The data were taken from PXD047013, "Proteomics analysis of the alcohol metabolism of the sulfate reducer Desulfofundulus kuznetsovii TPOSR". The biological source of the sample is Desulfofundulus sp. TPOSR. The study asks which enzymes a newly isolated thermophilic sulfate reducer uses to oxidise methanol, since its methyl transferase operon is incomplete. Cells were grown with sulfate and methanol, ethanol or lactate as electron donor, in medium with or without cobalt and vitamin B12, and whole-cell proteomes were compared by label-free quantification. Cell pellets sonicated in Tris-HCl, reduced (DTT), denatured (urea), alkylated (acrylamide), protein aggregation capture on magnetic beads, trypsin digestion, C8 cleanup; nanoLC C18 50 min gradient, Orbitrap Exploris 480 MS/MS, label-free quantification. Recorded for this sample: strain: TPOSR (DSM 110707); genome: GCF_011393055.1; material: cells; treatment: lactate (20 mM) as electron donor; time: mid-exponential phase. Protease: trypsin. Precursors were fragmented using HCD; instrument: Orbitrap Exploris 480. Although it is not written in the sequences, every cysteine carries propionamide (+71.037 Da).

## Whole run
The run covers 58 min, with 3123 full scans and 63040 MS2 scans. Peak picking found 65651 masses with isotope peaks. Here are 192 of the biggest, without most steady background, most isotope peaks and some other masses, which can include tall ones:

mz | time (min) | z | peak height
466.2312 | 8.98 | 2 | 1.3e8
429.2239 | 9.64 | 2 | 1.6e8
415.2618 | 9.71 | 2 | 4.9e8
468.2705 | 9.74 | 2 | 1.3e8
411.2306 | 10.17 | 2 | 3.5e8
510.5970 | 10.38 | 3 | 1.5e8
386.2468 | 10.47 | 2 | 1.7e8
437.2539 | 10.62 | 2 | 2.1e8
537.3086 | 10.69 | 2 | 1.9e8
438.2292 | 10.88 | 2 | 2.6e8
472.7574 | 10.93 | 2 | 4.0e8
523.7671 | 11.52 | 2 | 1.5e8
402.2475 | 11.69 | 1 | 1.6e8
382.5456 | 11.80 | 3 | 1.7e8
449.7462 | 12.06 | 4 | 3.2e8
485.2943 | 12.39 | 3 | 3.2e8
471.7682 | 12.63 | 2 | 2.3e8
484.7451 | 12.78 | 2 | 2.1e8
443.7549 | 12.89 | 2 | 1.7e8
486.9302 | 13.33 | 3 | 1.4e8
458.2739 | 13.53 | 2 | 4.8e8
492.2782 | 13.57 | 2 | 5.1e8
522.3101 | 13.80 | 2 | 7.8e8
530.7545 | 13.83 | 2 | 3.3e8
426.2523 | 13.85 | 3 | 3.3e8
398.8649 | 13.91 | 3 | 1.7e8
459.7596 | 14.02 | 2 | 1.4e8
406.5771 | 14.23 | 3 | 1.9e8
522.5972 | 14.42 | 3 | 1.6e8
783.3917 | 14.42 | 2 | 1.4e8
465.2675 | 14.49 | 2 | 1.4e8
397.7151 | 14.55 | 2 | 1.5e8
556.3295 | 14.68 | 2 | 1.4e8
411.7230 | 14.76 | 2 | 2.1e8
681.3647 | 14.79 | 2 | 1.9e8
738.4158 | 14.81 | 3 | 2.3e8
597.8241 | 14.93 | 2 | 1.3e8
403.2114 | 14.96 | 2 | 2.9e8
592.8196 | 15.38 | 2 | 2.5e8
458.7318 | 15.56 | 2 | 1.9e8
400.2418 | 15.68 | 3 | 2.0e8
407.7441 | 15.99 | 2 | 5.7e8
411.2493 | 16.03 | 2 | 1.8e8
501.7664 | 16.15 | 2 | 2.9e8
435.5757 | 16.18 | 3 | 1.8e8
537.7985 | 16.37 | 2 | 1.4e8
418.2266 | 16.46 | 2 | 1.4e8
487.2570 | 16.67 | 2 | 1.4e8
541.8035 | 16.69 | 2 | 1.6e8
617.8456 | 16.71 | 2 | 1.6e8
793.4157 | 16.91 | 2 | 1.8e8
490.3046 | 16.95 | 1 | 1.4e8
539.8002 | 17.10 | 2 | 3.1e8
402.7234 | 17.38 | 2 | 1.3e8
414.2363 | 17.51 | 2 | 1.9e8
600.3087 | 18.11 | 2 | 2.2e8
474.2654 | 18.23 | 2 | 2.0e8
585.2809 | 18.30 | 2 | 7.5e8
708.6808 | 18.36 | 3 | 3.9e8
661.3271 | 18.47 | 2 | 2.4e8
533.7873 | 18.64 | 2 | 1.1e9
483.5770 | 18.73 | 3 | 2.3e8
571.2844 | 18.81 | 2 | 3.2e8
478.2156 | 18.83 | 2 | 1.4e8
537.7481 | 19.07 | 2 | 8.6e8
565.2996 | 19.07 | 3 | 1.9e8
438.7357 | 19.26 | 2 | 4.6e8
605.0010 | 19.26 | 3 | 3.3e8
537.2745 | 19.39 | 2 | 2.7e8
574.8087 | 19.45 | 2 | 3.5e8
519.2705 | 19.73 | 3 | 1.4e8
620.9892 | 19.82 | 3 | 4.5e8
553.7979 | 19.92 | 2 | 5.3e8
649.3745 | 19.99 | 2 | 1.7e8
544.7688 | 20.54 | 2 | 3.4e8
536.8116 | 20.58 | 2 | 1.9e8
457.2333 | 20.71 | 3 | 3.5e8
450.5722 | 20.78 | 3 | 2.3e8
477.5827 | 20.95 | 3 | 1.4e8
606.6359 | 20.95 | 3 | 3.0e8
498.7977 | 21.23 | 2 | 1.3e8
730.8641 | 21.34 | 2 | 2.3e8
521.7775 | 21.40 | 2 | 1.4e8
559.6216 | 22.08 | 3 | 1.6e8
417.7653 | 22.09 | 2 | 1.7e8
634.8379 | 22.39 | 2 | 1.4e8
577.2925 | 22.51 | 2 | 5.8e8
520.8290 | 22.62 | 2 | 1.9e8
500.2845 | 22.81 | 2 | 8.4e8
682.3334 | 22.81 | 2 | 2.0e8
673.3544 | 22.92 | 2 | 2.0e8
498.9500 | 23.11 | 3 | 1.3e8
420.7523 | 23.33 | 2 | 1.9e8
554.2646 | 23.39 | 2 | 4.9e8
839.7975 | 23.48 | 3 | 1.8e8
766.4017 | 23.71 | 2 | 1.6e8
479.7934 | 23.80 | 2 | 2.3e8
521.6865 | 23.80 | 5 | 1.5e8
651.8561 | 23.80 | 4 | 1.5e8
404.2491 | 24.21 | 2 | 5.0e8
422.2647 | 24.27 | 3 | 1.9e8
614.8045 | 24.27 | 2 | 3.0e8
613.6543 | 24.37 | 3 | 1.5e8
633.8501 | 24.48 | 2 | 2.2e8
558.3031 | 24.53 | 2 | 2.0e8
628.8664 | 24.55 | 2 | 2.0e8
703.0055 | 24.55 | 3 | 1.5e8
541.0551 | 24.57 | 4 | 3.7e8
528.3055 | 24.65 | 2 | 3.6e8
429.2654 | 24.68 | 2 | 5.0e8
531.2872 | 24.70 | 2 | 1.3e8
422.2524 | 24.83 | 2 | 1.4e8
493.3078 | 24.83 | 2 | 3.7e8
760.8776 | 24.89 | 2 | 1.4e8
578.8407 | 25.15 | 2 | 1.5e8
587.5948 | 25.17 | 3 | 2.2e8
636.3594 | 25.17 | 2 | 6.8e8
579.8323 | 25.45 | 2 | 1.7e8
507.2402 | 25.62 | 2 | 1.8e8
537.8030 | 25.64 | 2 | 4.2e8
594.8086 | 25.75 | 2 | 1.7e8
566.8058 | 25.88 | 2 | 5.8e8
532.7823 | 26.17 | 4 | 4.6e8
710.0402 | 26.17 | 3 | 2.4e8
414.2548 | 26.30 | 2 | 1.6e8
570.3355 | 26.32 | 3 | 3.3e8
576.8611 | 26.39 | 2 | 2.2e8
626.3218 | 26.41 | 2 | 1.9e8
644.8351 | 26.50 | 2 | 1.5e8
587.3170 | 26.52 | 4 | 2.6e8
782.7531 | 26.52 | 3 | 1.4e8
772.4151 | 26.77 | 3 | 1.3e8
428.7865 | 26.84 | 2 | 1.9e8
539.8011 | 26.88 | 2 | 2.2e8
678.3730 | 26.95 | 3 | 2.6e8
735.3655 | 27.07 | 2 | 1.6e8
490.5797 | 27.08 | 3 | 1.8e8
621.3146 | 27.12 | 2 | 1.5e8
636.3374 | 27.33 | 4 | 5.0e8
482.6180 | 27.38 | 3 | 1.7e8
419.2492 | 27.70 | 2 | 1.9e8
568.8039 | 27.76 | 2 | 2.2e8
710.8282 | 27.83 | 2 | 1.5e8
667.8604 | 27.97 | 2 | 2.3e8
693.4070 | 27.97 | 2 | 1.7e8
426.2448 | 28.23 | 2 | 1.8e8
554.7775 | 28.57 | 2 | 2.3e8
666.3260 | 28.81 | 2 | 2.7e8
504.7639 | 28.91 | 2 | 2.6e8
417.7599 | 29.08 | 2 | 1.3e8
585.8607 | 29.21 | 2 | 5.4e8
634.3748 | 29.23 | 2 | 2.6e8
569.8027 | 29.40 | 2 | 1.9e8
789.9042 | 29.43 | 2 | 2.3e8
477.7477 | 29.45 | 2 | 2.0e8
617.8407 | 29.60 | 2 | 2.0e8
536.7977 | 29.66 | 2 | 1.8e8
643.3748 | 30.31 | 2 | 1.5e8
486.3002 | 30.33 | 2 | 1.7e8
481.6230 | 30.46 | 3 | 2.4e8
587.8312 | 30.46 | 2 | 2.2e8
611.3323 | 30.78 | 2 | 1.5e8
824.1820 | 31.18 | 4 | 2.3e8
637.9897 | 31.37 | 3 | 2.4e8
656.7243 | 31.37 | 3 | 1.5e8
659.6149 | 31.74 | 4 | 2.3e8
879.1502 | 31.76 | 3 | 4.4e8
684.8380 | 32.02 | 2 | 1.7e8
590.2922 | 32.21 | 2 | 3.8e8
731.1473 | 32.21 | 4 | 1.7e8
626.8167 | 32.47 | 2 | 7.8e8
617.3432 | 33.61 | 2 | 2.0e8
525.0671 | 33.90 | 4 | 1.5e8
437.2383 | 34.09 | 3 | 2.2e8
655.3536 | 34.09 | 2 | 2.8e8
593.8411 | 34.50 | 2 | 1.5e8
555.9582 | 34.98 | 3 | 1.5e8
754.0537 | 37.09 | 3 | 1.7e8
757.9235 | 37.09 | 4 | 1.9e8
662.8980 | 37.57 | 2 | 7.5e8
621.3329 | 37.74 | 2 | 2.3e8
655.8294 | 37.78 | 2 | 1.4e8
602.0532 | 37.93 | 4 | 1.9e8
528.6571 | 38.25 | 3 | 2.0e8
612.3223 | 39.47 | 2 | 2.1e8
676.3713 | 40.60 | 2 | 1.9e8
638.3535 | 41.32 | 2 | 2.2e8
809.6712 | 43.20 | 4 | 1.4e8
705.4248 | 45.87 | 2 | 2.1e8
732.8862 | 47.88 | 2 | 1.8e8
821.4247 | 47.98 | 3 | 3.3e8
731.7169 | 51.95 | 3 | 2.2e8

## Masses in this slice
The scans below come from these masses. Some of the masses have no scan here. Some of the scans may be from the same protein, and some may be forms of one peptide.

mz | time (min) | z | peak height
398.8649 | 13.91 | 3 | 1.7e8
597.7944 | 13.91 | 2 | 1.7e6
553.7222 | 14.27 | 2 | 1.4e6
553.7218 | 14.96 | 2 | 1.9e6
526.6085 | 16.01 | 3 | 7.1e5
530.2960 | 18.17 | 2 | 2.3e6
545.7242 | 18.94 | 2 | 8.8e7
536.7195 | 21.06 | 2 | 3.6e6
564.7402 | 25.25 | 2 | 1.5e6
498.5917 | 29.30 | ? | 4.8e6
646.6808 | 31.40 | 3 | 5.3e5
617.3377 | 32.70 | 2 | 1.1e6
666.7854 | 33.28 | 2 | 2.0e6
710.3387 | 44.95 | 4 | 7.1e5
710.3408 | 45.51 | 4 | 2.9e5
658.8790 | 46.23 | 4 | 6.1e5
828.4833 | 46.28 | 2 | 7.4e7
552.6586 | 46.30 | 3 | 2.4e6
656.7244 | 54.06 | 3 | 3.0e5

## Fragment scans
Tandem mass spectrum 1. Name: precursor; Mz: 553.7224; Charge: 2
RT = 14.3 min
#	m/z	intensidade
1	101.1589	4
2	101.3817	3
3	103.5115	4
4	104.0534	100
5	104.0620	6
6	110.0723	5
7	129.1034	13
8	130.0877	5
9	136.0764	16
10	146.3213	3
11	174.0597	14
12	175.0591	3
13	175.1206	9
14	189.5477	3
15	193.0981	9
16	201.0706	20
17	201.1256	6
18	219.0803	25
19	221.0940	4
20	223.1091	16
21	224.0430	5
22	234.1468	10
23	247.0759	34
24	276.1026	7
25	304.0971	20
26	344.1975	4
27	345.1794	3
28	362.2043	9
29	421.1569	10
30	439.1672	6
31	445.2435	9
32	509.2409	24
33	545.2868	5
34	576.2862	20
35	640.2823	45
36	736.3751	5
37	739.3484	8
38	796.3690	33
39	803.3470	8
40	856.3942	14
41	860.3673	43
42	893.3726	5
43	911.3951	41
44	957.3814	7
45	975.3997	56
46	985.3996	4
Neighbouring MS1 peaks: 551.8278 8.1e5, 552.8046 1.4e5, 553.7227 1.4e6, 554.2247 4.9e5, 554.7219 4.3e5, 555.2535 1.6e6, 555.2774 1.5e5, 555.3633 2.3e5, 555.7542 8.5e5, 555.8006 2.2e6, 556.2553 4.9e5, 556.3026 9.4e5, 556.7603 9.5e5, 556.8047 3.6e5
First choice: MDGYMM(+15.99)QSK
Confidence: confident, 99%
Peak annotations: 104.0534: imm(M) | 129.1034: y1-18 | 130.0877: y1-17 | 136.0764: imm(Y) | 193.0981: int(GY-28) | 219.0803: a2 | 221.0940: int(GY) | 234.1468: y2 | 247.0759: b2 | 276.1026: a3 | 304.0971: b3 | 344.1975: y3-18 | 345.1794: y3-17 | 362.2043: y3 | 445.2435: y4-64 | 509.2409: y4 | 576.2862: y5-64 | 640.2823: y5 | 739.3484: y6-64 | 796.3690: y7-64 | 803.3470: y6 | 860.3673: y7 | 911.3951: y8-64 | 957.3814: y8-18 | 975.3997: y8

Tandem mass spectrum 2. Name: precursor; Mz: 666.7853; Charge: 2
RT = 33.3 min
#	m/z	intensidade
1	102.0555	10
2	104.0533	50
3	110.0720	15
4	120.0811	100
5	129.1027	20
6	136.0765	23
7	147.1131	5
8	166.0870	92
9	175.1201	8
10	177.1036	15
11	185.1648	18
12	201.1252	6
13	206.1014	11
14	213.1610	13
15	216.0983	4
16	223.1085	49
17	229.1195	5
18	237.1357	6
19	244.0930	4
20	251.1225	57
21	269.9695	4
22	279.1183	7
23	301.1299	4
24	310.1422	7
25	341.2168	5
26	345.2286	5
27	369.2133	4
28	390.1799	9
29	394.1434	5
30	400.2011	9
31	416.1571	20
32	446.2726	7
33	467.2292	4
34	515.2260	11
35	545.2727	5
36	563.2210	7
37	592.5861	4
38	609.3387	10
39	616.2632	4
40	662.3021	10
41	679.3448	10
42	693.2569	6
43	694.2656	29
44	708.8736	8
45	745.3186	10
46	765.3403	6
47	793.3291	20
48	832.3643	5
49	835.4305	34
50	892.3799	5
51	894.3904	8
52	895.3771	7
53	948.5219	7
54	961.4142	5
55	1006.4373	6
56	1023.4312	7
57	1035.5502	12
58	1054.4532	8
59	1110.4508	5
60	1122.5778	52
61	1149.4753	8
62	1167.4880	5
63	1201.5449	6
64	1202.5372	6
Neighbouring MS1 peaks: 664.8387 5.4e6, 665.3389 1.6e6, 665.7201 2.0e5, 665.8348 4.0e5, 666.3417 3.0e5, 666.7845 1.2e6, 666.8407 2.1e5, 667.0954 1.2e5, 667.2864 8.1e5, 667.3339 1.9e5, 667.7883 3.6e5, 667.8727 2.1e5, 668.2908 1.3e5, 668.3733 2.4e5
First choice: MFDYHVTESGF
Confidence: confident, 99%
Peak annotations: 102.0555: imm(E) | 104.0533: imm(M) | 110.0720: imm(H) | 120.0811: imm(F) | 136.0765: imm(Y) | 166.0870: y1 | 201.1252: int(VT) | 223.1085: y2 | 237.1357: int(HV) | 251.1225: a2 | 279.1183: b2 | 301.1299: int(YH) | 310.1422: y3 | 394.1434: b3 | 400.2011: int(YHV) | 416.1571: int(DYH) | 467.2292: int(HVTE) | 515.2260: int(DYHV) | 694.2656: b5 | 765.3403: a6 | 793.3291: b6 | 894.3904: b7 | 1023.4312: b8 | 1054.4532: y9 | 1110.4508: b9 | 1149.4753: b10-18 | 1167.4880: b10

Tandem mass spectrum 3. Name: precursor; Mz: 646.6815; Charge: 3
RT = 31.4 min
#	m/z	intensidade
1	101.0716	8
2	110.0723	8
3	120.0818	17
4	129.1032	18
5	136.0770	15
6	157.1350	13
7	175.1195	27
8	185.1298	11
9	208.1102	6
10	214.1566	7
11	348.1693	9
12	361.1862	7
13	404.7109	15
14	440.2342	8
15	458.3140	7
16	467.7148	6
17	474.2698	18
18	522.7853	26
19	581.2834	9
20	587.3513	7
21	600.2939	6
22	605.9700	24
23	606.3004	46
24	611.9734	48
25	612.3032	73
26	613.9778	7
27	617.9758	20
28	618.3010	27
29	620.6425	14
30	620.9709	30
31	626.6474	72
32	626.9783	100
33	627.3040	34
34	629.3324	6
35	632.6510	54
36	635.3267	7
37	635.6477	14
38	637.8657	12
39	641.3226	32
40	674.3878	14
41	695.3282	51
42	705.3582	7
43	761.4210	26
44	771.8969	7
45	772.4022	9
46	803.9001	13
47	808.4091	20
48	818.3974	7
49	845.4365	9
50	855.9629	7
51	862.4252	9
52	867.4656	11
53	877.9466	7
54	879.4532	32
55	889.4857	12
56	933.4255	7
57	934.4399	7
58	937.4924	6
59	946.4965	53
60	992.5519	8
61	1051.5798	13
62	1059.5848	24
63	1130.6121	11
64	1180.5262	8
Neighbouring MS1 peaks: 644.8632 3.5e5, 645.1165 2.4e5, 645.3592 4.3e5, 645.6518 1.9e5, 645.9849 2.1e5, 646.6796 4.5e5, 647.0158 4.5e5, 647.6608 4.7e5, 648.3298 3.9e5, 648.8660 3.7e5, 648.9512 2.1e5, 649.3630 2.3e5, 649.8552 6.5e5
First choice: HAGPFANIAIGQSSIIADR
Confidence: confident, 99%
Peak annotations: 101.0716: imm(Q) | 110.0723: imm(H) | 120.0818: imm(F) | 175.1195: y1 | 348.1693: b7^2 | 361.1862: y3 | 404.7109: b8^2 | 440.2342: b9^2 | 474.2698: y4 | 581.2834: b6 | 587.3513: y5 | 674.3878: y6 | 695.3282: b7 | 761.4210: y7 | 808.4091: b8 | 862.4252: b9-17 | 879.4532: b9 | 889.4857: y8 | 946.4965: y9 | 992.5519: b10 | 1059.5848: y10 | 1130.6121: y11

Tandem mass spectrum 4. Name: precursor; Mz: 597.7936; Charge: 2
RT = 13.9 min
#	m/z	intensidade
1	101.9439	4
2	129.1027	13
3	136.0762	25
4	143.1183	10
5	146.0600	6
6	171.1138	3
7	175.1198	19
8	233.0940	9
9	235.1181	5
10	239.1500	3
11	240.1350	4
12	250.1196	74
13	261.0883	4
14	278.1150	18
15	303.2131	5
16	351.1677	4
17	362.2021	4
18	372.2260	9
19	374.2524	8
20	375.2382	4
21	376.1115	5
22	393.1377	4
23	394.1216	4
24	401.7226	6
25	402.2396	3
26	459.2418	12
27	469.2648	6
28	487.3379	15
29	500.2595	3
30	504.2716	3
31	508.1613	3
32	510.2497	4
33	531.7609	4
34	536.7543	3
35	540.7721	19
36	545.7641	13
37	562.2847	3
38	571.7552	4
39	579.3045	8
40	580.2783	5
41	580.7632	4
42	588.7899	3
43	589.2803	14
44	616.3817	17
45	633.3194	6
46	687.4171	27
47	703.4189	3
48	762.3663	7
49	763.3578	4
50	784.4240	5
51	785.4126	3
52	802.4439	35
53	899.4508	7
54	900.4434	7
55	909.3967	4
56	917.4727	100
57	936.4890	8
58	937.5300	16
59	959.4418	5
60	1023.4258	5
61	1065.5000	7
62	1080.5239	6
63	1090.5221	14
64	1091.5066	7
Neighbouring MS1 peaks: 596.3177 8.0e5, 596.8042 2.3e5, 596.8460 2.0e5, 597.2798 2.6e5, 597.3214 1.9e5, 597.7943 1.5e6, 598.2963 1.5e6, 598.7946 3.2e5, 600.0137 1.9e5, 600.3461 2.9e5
First choice: NYDDAELAKR
Confidence: confident, 99%
Peak annotations: 136.0762: imm(Y) | 175.1198: y1 | 250.1196: a2 | 261.0883: b2-17 | 278.1150: b2 | 303.2131: y2 | 374.2524: y3 | 376.1115: b3-17 | 393.1377: b3 | 401.7226: y7^2 | 459.2418: y8^2 | 487.3379: y4 | 531.7609: y9-18^2 | 540.7721: y9^2 | 588.7899: precursor-18^2 | 589.2803: precursor-17^2 | 616.3817: y5 | 687.4171: y6 | 784.4240: y7-18 | 785.4126: y7-17 | 802.4439: y7 | 899.4508: y8-18 | 900.4434: y8-17 | 917.4727: y8 | 1080.5239: y9

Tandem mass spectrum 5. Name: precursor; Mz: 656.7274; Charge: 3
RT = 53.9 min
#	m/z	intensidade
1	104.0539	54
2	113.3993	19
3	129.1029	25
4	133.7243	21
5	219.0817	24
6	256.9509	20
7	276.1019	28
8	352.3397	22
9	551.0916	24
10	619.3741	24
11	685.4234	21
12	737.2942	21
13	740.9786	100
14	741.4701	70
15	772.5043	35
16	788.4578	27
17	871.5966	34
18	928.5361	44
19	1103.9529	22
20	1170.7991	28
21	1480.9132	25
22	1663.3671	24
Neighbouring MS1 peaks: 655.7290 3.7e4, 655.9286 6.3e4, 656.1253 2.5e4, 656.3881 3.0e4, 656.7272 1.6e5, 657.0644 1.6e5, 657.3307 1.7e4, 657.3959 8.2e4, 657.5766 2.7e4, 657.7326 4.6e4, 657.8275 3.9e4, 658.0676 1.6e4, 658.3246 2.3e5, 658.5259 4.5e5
First choice: MSGLVPNVSVIVATIRALK
Confidence: possible, 60%
Peak annotations: 104.0539: imm(M) | 129.1029: y1-18 | 219.0817: b2 | 276.1019: b3 | 740.9786: y14^2 | 772.5043: y7 | 1480.9132: y14

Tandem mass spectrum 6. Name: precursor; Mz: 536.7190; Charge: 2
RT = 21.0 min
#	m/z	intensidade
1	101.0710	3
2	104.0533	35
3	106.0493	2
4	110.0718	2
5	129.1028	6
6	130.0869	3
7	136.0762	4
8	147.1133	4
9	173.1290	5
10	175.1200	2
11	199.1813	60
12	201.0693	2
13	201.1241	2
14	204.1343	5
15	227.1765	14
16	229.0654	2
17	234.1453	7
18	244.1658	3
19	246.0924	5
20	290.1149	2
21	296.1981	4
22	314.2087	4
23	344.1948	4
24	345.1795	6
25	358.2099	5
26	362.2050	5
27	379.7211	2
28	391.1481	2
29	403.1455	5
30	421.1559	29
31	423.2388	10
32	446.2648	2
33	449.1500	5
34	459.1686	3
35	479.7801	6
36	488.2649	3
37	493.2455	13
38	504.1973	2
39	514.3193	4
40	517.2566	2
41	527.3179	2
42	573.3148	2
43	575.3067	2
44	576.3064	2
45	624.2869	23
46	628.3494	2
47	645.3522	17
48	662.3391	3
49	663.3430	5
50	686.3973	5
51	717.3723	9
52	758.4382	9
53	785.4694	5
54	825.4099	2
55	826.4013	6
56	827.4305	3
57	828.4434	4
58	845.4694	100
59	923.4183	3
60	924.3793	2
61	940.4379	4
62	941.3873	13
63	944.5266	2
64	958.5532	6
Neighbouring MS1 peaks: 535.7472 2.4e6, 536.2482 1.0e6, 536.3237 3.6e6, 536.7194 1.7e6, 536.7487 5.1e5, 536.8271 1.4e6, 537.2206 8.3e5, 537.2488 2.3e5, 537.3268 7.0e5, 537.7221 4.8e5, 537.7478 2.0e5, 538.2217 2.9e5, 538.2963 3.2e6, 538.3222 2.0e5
Compared with scan 1, the neutral mass is about 34.01 Da lighter. Recurring here: scan 1's y2 and y3. Shifted by that mass: scan 1's y8 to 941.3873.
First choice: MD(-18.01)GYMMQSK
Confidence: probable, 90%
Peak annotations: 101.0710: imm(Q) | 104.0533: imm(M) | 129.1028: y1-18 | 130.0869: y1-17 | 136.0762: imm(Y) | 147.1133: y1 | 201.0693: a2 | 229.0654: b2 | 234.1453: y2 | 344.1948: y3-18 | 345.1795: y3-17 | 362.2050: y3 | 391.1481: int(MMQ) | 421.1559: a4 | 449.1500: b4 | 493.2455: y4 | 624.2869: y5 | 941.3873: y8

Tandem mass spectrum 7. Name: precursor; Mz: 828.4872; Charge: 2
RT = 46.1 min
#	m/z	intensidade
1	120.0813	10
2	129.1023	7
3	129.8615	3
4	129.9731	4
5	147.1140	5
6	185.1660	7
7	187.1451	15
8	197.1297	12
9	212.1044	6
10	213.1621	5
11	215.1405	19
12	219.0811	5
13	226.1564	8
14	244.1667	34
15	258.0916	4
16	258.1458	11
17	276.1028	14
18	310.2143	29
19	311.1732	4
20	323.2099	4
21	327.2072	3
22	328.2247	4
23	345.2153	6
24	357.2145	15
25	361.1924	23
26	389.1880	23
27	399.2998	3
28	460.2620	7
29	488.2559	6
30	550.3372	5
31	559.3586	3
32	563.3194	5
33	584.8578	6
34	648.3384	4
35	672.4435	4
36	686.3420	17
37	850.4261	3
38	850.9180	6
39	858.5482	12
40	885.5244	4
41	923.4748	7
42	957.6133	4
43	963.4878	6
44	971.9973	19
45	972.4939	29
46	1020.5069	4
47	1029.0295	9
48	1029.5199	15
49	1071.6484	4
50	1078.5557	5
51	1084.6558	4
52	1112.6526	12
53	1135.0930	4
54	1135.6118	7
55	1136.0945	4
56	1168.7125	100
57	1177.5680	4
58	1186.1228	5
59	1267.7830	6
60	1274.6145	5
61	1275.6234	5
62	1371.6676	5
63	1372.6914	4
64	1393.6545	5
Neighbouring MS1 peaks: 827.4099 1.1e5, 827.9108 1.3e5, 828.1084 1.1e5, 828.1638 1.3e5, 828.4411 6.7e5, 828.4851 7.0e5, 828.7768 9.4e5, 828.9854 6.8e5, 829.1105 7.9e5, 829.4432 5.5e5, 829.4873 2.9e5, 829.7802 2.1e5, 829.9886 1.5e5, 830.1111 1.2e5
First choice: MSGLVPNVSVIVATIR
Confidence: confident, 99%
Peak annotations: 219.0811: b2 | 258.0916: b3-18 | 258.1458: int(SGL) | 276.1028: b3 | 310.2143: int(LVP) | 311.1732: int(VPN) | 357.2145: int(SGLV) | 361.1924: a4 | 389.1880: b4 | 460.2620: a5 | 488.2559: b5 | 559.3586: y5 | 584.8578: y11^2 | 672.4435: y6 | 858.5482: y8 | 957.6133: y9 | 1071.6484: y10 | 1168.7125: y11 | 1267.7830: y12

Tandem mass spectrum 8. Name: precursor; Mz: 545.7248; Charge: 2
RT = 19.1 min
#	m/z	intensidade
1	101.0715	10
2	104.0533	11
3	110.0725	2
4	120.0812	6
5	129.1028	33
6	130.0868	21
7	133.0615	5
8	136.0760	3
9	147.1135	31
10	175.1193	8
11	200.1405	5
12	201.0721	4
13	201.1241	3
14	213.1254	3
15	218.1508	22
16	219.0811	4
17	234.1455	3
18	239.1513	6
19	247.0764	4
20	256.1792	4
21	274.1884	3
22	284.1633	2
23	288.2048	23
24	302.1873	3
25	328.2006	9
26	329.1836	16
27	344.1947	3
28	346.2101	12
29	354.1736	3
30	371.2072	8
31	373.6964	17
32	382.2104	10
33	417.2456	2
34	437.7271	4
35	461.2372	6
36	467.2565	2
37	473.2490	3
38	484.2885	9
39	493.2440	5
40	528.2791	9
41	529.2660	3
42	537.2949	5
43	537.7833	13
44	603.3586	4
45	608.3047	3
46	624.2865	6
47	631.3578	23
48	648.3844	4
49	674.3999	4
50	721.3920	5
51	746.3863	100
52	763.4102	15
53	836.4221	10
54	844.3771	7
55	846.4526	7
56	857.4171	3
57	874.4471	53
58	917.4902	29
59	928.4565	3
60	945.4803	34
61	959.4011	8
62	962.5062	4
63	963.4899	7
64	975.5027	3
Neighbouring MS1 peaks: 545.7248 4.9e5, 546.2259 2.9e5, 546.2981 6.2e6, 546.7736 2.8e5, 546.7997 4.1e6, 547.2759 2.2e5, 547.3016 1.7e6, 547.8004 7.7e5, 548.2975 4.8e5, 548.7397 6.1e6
Compared with scan 1, the neutral mass is about 16.00 Da lighter. Shared peaks include that scan's b2 and y2. Moved by the same mass: scan 1's y4 to 493.2440, y5 to 624.2865, y7 to 844.3771, y8 to 959.4011.
First choice: MDGYMMQSK
Confidence: confident, 99%
Peak annotations: 101.0715: imm(Q) | 104.0533: imm(M) | 129.1028: y1-18 | 130.0868: y1-17 | 136.0760: imm(Y) | 147.1135: y1 | 219.0811: a2 | 234.1455: y2 | 247.0764: b2 | 344.1947: y3-18 | 493.2440: y4 | 624.2865: y5 | 844.3771: y7 | 959.4011: y8
Further peaks fit a co-eluting peptide: VRDLFDQAK, charge 2, m/z 546.30; its peaks: 218.1508: y2 | 256.1792: b2 | 346.2101: y3 | 371.2072: b3 | 461.2372: y4 | 484.2885: b4 | 608.3047: y5 | 631.3578: b5 | 721.3920: y6 | 746.3863: b6 | 836.4221: y7 | 874.4471: b7 | 945.4803: b8

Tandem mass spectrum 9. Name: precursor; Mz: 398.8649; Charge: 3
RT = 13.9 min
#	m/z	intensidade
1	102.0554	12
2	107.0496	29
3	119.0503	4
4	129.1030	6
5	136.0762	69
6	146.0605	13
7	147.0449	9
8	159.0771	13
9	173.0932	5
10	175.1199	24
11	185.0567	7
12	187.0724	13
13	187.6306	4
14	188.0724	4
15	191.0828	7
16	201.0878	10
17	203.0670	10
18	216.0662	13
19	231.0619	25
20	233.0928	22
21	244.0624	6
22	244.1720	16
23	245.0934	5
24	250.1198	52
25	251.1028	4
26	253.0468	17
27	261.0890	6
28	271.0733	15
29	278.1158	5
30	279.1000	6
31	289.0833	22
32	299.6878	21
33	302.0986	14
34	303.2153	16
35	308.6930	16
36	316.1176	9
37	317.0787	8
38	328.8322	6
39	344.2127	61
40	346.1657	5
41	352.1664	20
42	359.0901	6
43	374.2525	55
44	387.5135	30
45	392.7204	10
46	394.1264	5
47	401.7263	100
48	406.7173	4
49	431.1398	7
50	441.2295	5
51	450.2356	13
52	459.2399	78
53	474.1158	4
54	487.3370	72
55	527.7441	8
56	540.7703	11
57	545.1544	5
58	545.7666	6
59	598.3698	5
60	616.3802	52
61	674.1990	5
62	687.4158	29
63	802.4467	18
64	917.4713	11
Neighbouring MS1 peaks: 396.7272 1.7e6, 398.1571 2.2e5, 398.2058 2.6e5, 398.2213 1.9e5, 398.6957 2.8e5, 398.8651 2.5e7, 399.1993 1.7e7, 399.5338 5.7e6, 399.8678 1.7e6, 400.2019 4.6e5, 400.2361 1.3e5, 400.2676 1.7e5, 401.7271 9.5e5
The same neutral mass as scan 4, in a different charge state and at about the same time. Recurring here: scan 4's y4, y5, y6, y7, y7^2, y8, y8^2 and y9^2.
First choice: NYDDAELAKR
Confidence: confident, 99%
Peak annotations: 102.0554: imm(E) | 136.0762: imm(Y) | 159.0771: int(DA-28) | 173.0932: int(AE-28) | 175.1199: y1 | 187.0724: int(DA) | 187.6306: y3^2 | 201.0878: int(AE) | 203.0670: int(DD-28) | 231.0619: int(DD) | 244.1720: y4^2 | 250.1198: a2 | 251.1028: int(YD-28) | 261.0890: b2-17 | 278.1158: b2 | 279.1000: int(YD) | 299.6878: y5-18^2 | 302.0986: int(DDA) | 303.2153: y2 | 308.6930: y5^2 | 316.1176: int(DAE) | 344.2127: y6^2 | 374.2525: y3 | 392.7204: y7-18^2 | 394.1264: int(YDD) | 401.7263: y7^2 | 431.1398: int(DDAE) | 450.2356: y8-18^2 | 459.2399: y8^2 | 487.3370: y4 | 540.7703: y9^2 | 598.3698: y5-18 | 616.3802: y5 | 687.4158: y6 | 802.4467: y7 | 917.4713: y8

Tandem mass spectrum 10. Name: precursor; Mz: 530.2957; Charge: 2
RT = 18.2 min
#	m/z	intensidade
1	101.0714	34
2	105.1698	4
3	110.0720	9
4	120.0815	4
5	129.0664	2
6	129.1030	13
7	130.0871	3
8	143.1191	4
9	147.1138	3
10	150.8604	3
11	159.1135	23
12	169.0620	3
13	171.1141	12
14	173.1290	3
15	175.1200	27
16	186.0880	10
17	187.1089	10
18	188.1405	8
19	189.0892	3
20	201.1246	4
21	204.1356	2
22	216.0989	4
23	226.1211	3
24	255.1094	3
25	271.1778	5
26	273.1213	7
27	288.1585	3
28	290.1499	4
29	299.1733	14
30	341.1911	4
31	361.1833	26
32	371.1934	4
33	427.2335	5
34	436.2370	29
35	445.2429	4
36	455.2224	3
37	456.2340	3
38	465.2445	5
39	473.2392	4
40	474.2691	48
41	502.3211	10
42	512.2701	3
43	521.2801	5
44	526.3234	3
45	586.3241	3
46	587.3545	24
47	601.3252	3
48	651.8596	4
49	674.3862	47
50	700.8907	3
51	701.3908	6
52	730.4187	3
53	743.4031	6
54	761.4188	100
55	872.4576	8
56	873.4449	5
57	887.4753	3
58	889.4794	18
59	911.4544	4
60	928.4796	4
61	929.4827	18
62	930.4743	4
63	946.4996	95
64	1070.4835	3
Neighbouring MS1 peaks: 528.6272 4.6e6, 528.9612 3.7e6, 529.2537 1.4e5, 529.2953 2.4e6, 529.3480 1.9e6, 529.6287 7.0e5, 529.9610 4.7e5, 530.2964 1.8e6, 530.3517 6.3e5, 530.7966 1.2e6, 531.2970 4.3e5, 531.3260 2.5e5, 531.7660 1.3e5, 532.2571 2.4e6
Against scan 3, the neutral mass is about 878.45 Da lighter. Shared peaks include that scan's y1, y3, y4, y5, y6, y7, y8 and y9.
First choice: IGQSSIIADR
Confidence: confident, 99%
Peak annotations: 101.0714: imm(Q) | 143.1191: a2 | 171.1141: b2 | 173.1290: int(SI-28) | 175.1200: y1 | 186.0880: int(GQ) | 201.1246: int(SI) | 216.0989: int(QS) | 271.1778: a3 | 273.1213: y2-17 | 288.1585: int(SSI) | 290.1499: y2 | 299.1733: b3 | 361.1833: y3 | 436.2370: y8-18^2 | 445.2429: y8^2 | 455.2224: b5-18 | 465.2445: y9-17^2 | 473.2392: b5 | 474.2691: y4 | 586.3241: b6 | 587.3545: y5 | 674.3862: y6 | 743.4031: y7-18 | 761.4188: y7 | 872.4576: y8-17 | 889.4794: y8 | 929.4827: y9-17 | 946.4996: y9

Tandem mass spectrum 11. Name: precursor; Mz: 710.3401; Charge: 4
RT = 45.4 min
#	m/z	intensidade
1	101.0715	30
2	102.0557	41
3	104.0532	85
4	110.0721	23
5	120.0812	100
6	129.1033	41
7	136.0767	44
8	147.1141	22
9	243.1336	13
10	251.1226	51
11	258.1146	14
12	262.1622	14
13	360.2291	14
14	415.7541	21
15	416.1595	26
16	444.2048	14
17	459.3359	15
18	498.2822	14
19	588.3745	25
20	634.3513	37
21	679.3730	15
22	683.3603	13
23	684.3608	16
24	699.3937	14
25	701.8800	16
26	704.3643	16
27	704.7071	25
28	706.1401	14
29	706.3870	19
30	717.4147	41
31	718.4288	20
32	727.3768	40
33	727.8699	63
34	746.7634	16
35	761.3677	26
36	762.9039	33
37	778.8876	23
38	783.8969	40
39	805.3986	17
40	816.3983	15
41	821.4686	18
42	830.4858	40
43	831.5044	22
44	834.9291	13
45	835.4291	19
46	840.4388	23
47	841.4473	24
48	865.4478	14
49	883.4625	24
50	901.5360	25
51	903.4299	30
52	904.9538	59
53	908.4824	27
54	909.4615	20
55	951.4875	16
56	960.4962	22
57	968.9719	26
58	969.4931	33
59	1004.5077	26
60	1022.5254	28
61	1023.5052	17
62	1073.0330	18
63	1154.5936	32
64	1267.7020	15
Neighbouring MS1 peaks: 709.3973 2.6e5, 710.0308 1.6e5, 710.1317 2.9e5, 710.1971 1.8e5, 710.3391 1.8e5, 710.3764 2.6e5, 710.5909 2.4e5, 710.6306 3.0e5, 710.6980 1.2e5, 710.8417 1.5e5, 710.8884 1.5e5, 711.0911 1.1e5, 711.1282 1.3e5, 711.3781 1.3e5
First choice: MFDYHVTESGFAADIGFEKFWNVK
Confidence: probable, 90%
Peak annotations: 102.0557: imm(E) | 104.0532: imm(M) | 110.0721: imm(H) | 120.0812: imm(F) | 129.1033: y1-18 | 136.0767: imm(Y) | 147.1141: y1 | 251.1226: a2 | 360.2291: y3 | 416.1595: int(DYH) | 634.3513: y10^2 | 727.3768: y12^2 | 761.3677: y20^3 | 762.9039: y13^2 | 821.4686: y6 | 1023.5052: y18^2 | 1073.0330: y19^2 | 1154.5936: y9 | 1267.7020: y10

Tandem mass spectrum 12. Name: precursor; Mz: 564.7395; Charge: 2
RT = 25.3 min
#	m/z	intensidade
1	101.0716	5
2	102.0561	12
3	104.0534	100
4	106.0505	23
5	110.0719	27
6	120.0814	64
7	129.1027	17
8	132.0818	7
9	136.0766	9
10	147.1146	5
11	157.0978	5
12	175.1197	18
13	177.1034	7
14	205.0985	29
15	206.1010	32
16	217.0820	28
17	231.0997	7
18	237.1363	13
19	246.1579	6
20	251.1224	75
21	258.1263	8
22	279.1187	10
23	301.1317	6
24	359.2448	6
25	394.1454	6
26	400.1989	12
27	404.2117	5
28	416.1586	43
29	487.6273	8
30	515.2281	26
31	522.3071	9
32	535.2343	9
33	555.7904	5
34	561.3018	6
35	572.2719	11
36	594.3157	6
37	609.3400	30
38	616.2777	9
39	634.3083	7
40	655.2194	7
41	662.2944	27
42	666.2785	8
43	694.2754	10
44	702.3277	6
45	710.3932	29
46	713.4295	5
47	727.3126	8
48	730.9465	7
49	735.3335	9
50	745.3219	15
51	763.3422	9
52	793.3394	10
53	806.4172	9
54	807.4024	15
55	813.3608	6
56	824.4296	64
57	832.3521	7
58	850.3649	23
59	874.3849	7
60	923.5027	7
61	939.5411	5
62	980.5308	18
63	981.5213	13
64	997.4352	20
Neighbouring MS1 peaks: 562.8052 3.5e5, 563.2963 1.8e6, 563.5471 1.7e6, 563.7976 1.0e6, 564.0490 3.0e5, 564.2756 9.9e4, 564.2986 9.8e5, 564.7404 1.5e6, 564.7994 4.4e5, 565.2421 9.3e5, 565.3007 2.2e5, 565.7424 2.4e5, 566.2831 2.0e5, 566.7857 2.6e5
Relative to scan 2, the neutral mass is about 204.09 Da lighter. Shared peaks include scan 2's b2, b3, b5 and b6. Moved by the same mass: scan 2's y3 to 106.0505 (y1 here), y9 to 850.3649 (y7 here).
First choice: MFDYHVTES
Confidence: confident, 99%
Peak annotations: 102.0561: imm(E) | 104.0534: imm(M) | 106.0505: y1 | 110.0719: imm(H) | 120.0814: imm(F) | 136.0766: imm(Y) | 217.0820: y2-18 | 231.0997: int(TE) | 237.1363: int(HV) | 251.1224: a2 | 279.1187: b2 | 301.1317: int(YH) | 394.1454: b3 | 400.1989: int(YHV) | 416.1586: int(DYH) | 515.2281: int(DYHV) | 572.2719: y5 | 666.2785: a5 | 694.2754: b5 | 735.3335: y6 | 793.3394: b6 | 832.3521: y7-18 | 850.3649: y7 | 997.4352: y8

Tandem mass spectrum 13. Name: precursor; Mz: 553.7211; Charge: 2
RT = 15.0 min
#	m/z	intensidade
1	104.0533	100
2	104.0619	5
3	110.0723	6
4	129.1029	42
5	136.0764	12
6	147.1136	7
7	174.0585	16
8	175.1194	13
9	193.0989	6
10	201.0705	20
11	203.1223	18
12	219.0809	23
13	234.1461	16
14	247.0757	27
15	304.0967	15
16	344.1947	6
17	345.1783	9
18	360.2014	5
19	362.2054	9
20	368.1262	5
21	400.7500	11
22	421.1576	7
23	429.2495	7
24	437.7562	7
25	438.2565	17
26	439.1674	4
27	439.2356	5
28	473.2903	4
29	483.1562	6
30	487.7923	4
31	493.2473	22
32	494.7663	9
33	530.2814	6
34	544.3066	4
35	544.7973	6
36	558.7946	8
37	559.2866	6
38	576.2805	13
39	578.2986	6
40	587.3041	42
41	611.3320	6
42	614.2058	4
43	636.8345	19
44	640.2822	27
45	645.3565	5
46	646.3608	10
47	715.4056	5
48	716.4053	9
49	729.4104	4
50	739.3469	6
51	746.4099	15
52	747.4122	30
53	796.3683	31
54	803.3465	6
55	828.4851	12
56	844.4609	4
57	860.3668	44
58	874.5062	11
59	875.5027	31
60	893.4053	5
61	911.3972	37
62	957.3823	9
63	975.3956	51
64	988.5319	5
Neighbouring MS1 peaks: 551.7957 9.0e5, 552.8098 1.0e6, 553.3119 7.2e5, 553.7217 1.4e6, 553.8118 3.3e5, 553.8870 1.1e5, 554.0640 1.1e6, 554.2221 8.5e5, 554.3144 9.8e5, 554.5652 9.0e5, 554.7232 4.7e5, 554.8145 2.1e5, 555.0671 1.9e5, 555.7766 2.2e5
The same precursor as scan 1. A modification may sit on another residue here, which would move the fragments between the two sites. Recurring here: that scan's b2, b3, y2, y3, y5, y6, y7 and y8.
First choice: MDGYM(+15.99)MQSK
Confidence: probable, 95%
Peak annotations: 104.0533: imm(M) | 129.1029: y1-18 | 136.0764: imm(Y) | 147.1136: y1 | 219.0809: a2 | 234.1461: y2 | 247.0757: b2 | 304.0967: b3 | 344.1947: y3-18 | 345.1783: y3-17 | 362.2054: y3 | 368.1262: int(GYM(+15.99)) | 483.1562: int(DGYM(+15.99)) | 493.2473: y4 | 576.2805: y5-64 | 640.2822: y5 | 739.3469: y6-64 | 796.3683: y7-64 | 803.3465: y6 | 860.3668: y7 | 911.3972: y8-64 | 957.3823: y8-18 | 975.3956: y8
Further peaks fit a co-eluting peptide: VKKEETIIVGGAGSQDKINAR, charge 4, m/z 554.06; its peaks: 175.1194: y1 | 360.2014: y3 | 715.4056: b6 | 716.4053: y6 | 828.4851: b7

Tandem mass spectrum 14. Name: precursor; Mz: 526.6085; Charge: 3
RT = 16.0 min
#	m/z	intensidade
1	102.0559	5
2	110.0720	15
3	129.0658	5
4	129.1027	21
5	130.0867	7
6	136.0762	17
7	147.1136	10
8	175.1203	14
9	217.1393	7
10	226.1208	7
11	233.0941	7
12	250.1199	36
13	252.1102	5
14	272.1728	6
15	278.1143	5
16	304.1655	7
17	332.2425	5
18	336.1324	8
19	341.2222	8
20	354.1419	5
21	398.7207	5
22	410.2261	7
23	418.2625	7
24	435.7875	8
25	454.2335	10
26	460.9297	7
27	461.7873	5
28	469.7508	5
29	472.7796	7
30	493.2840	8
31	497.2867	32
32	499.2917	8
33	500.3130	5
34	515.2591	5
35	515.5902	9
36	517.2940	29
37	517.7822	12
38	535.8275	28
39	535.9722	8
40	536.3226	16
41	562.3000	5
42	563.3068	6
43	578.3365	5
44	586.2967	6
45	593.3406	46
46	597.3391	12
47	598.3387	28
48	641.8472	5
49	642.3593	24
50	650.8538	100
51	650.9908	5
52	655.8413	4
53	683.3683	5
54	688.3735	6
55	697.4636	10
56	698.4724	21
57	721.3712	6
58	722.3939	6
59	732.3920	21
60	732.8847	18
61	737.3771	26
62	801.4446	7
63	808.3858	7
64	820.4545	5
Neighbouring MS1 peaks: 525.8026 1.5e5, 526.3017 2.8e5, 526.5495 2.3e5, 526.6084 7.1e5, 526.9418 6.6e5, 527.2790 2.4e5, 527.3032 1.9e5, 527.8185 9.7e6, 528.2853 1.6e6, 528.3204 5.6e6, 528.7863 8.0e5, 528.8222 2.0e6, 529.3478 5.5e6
Against scan 9, the neutral mass is about 383.23 Da heavier. The peaks in common include scan 9's b2 and y1. Moved by the same mass, divided by the ion's charge: that scan's y4^2 to 435.7875 (y7^2 here), y5^2 to 500.3130 (y8^2 here), y6^2 to 535.8275 (y9^2 here), y7^2 to 593.3406 (y10^2 here), y8^2 to 650.8538 (y11^2 here).
First choice: NYDDAELAKRNLR
Confidence: confident, 99%
Peak annotations: 102.0559: imm(E) | 136.0762: imm(Y) | 175.1203: y1 | 250.1199: a2 | 278.1143: b2 | 435.7875: y7^2 | 500.3130: y8^2 | 535.8275: y9^2 | 593.3406: y10^2 | 641.8472: y11-18^2 | 650.8538: y11^2 | 732.3920: y12^2

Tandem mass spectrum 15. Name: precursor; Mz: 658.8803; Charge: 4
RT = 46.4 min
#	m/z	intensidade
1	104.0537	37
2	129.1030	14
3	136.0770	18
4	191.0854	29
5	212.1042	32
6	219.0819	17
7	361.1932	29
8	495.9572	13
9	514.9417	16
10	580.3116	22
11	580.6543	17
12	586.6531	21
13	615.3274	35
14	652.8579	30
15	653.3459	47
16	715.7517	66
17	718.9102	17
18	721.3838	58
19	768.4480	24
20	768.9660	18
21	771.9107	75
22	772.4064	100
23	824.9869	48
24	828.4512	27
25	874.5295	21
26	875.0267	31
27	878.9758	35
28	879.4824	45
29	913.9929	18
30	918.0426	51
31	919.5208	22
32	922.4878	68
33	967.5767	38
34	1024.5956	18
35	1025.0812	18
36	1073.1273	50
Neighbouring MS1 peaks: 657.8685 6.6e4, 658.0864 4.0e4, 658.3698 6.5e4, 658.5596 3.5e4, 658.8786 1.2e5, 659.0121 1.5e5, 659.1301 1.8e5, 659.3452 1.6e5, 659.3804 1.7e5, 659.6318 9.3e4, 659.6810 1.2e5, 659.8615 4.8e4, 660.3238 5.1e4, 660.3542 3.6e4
First choice: MSGLVPNVSVIVATIRALKMHGGGPK
Confidence: probable, 90%
Peak annotations: 104.0537: imm(M) | 129.1030: y1-18 | 191.0854: a2 | 212.1042: int(GGP) | 219.0819: b2 | 715.7517: y21^3 | 718.9102: y14^2 | 768.4480: y15^2 | 824.9869: y16^2 | 874.5295: y17^2 | 875.0267: y17^2+i | 918.0426: y18^2 | 967.5767: y19^2 | 1024.5956: y20^2 | 1073.1273: y21^2

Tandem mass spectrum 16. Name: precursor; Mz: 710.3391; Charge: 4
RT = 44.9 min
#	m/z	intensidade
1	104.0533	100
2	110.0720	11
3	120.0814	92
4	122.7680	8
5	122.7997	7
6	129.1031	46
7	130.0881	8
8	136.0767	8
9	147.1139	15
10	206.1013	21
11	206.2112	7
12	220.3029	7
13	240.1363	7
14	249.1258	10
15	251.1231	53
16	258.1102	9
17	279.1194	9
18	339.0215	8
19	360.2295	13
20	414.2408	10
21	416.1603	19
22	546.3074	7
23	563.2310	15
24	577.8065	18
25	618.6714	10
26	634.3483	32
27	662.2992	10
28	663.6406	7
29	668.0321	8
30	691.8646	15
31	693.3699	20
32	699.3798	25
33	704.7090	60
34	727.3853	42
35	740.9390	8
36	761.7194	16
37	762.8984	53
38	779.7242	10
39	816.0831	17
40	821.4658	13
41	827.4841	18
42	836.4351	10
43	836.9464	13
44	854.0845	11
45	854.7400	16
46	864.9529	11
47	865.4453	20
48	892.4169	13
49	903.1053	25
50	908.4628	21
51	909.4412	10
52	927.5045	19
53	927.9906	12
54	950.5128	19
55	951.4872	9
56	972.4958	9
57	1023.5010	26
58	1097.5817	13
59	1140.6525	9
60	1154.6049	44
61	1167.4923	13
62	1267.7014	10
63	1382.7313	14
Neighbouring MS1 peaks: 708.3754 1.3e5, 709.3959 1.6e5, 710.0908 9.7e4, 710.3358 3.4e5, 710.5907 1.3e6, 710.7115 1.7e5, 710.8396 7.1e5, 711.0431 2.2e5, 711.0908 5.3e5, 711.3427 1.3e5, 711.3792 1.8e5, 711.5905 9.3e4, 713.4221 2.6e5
The same precursor as scan 11. Shared peaks include scan 11's y3, y6, y9, y10, y10^2, y12^2, y13^2 and y18^2.
First choice: MFDYHVTESGFAADIGFEKFWNVK
Confidence: confident, 99%
Peak annotations: 104.0533: imm(M) | 110.0720: imm(H) | 120.0814: imm(F) | 129.1031: y1-18 | 130.0881: y1-17 | 136.0767: imm(Y) | 147.1139: y1 | 251.1231: a2 | 258.1102: int(AAD) | 279.1194: b2 | 360.2295: y3 | 416.1603: int(DYH) | 546.3074: y4 | 563.2310: int(FDYH) | 577.8065: y9^2 | 634.3483: y10^2 | 691.8646: y11^2 | 693.3699: y5 | 727.3853: y12^2 | 762.8984: y13^2 | 821.4658: y6 | 836.4351: y14^2 | 854.0845: y22^3 | 864.9529: y15^2 | 903.1053: y23^3 | 908.4628: y16^2 | 950.5128: y7 | 1023.5010: y18^2 | 1097.5817: y8 | 1154.6049: y9 | 1167.4923: b10 | 1267.7014: y10 | 1382.7313: y11

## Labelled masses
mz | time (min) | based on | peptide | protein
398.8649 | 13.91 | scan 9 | NYDDAELAKR | fhs
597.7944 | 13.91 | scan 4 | NYDDAELAKR | fhs
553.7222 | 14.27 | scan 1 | MDGYMM(+15.99)QSK | fhs
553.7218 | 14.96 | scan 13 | MDGYM(+15.99)MQSK | fhs
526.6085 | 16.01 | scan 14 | NYDDAELAKRNLR | fhs
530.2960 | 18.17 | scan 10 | IGQSSIIADR | fhs
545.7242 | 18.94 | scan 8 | MDGYMMQSK | fhs
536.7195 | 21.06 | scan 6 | MD(-18.01)GYMMQSK | fhs
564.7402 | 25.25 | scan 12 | MFDYHVTES | fhs
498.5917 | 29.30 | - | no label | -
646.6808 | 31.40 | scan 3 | HAGPFANIAIGQSSIIADR | fhs
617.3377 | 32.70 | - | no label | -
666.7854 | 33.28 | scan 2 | MFDYHVTESGF | fhs
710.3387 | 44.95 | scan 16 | MFDYHVTESGFAADIGFEKFWNVK | fhs
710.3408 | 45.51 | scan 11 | MFDYHVTESGFAADIGFEKFWNVK | fhs
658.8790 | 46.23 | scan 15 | MSGLVPNVSVIVATIRALKMHGGGPK | fhs
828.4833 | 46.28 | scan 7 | MSGLVPNVSVIVATIR | fhs
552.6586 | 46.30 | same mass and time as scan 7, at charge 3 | MSGLVPNVSVIVATIR | fhs
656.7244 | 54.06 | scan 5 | MSGLVPNVSVIVATIRALK (uncertain) | fhs, if the peptide is right

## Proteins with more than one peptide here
- Scans 1, 2, 3, 4, 6, 7, 8, 9, 10, 11, 12, 13, 14, 15 and 16: 10 peptides of Formate--tetrahydrofolate ligase (fhs, A0A1M6DXT7, Desulfofundulus thermosubterraneus). These scans cover residues 161-173, 206-214, 289-307, 312-335 and 338-363 of its 586 residues. Scan 5 may belong here too.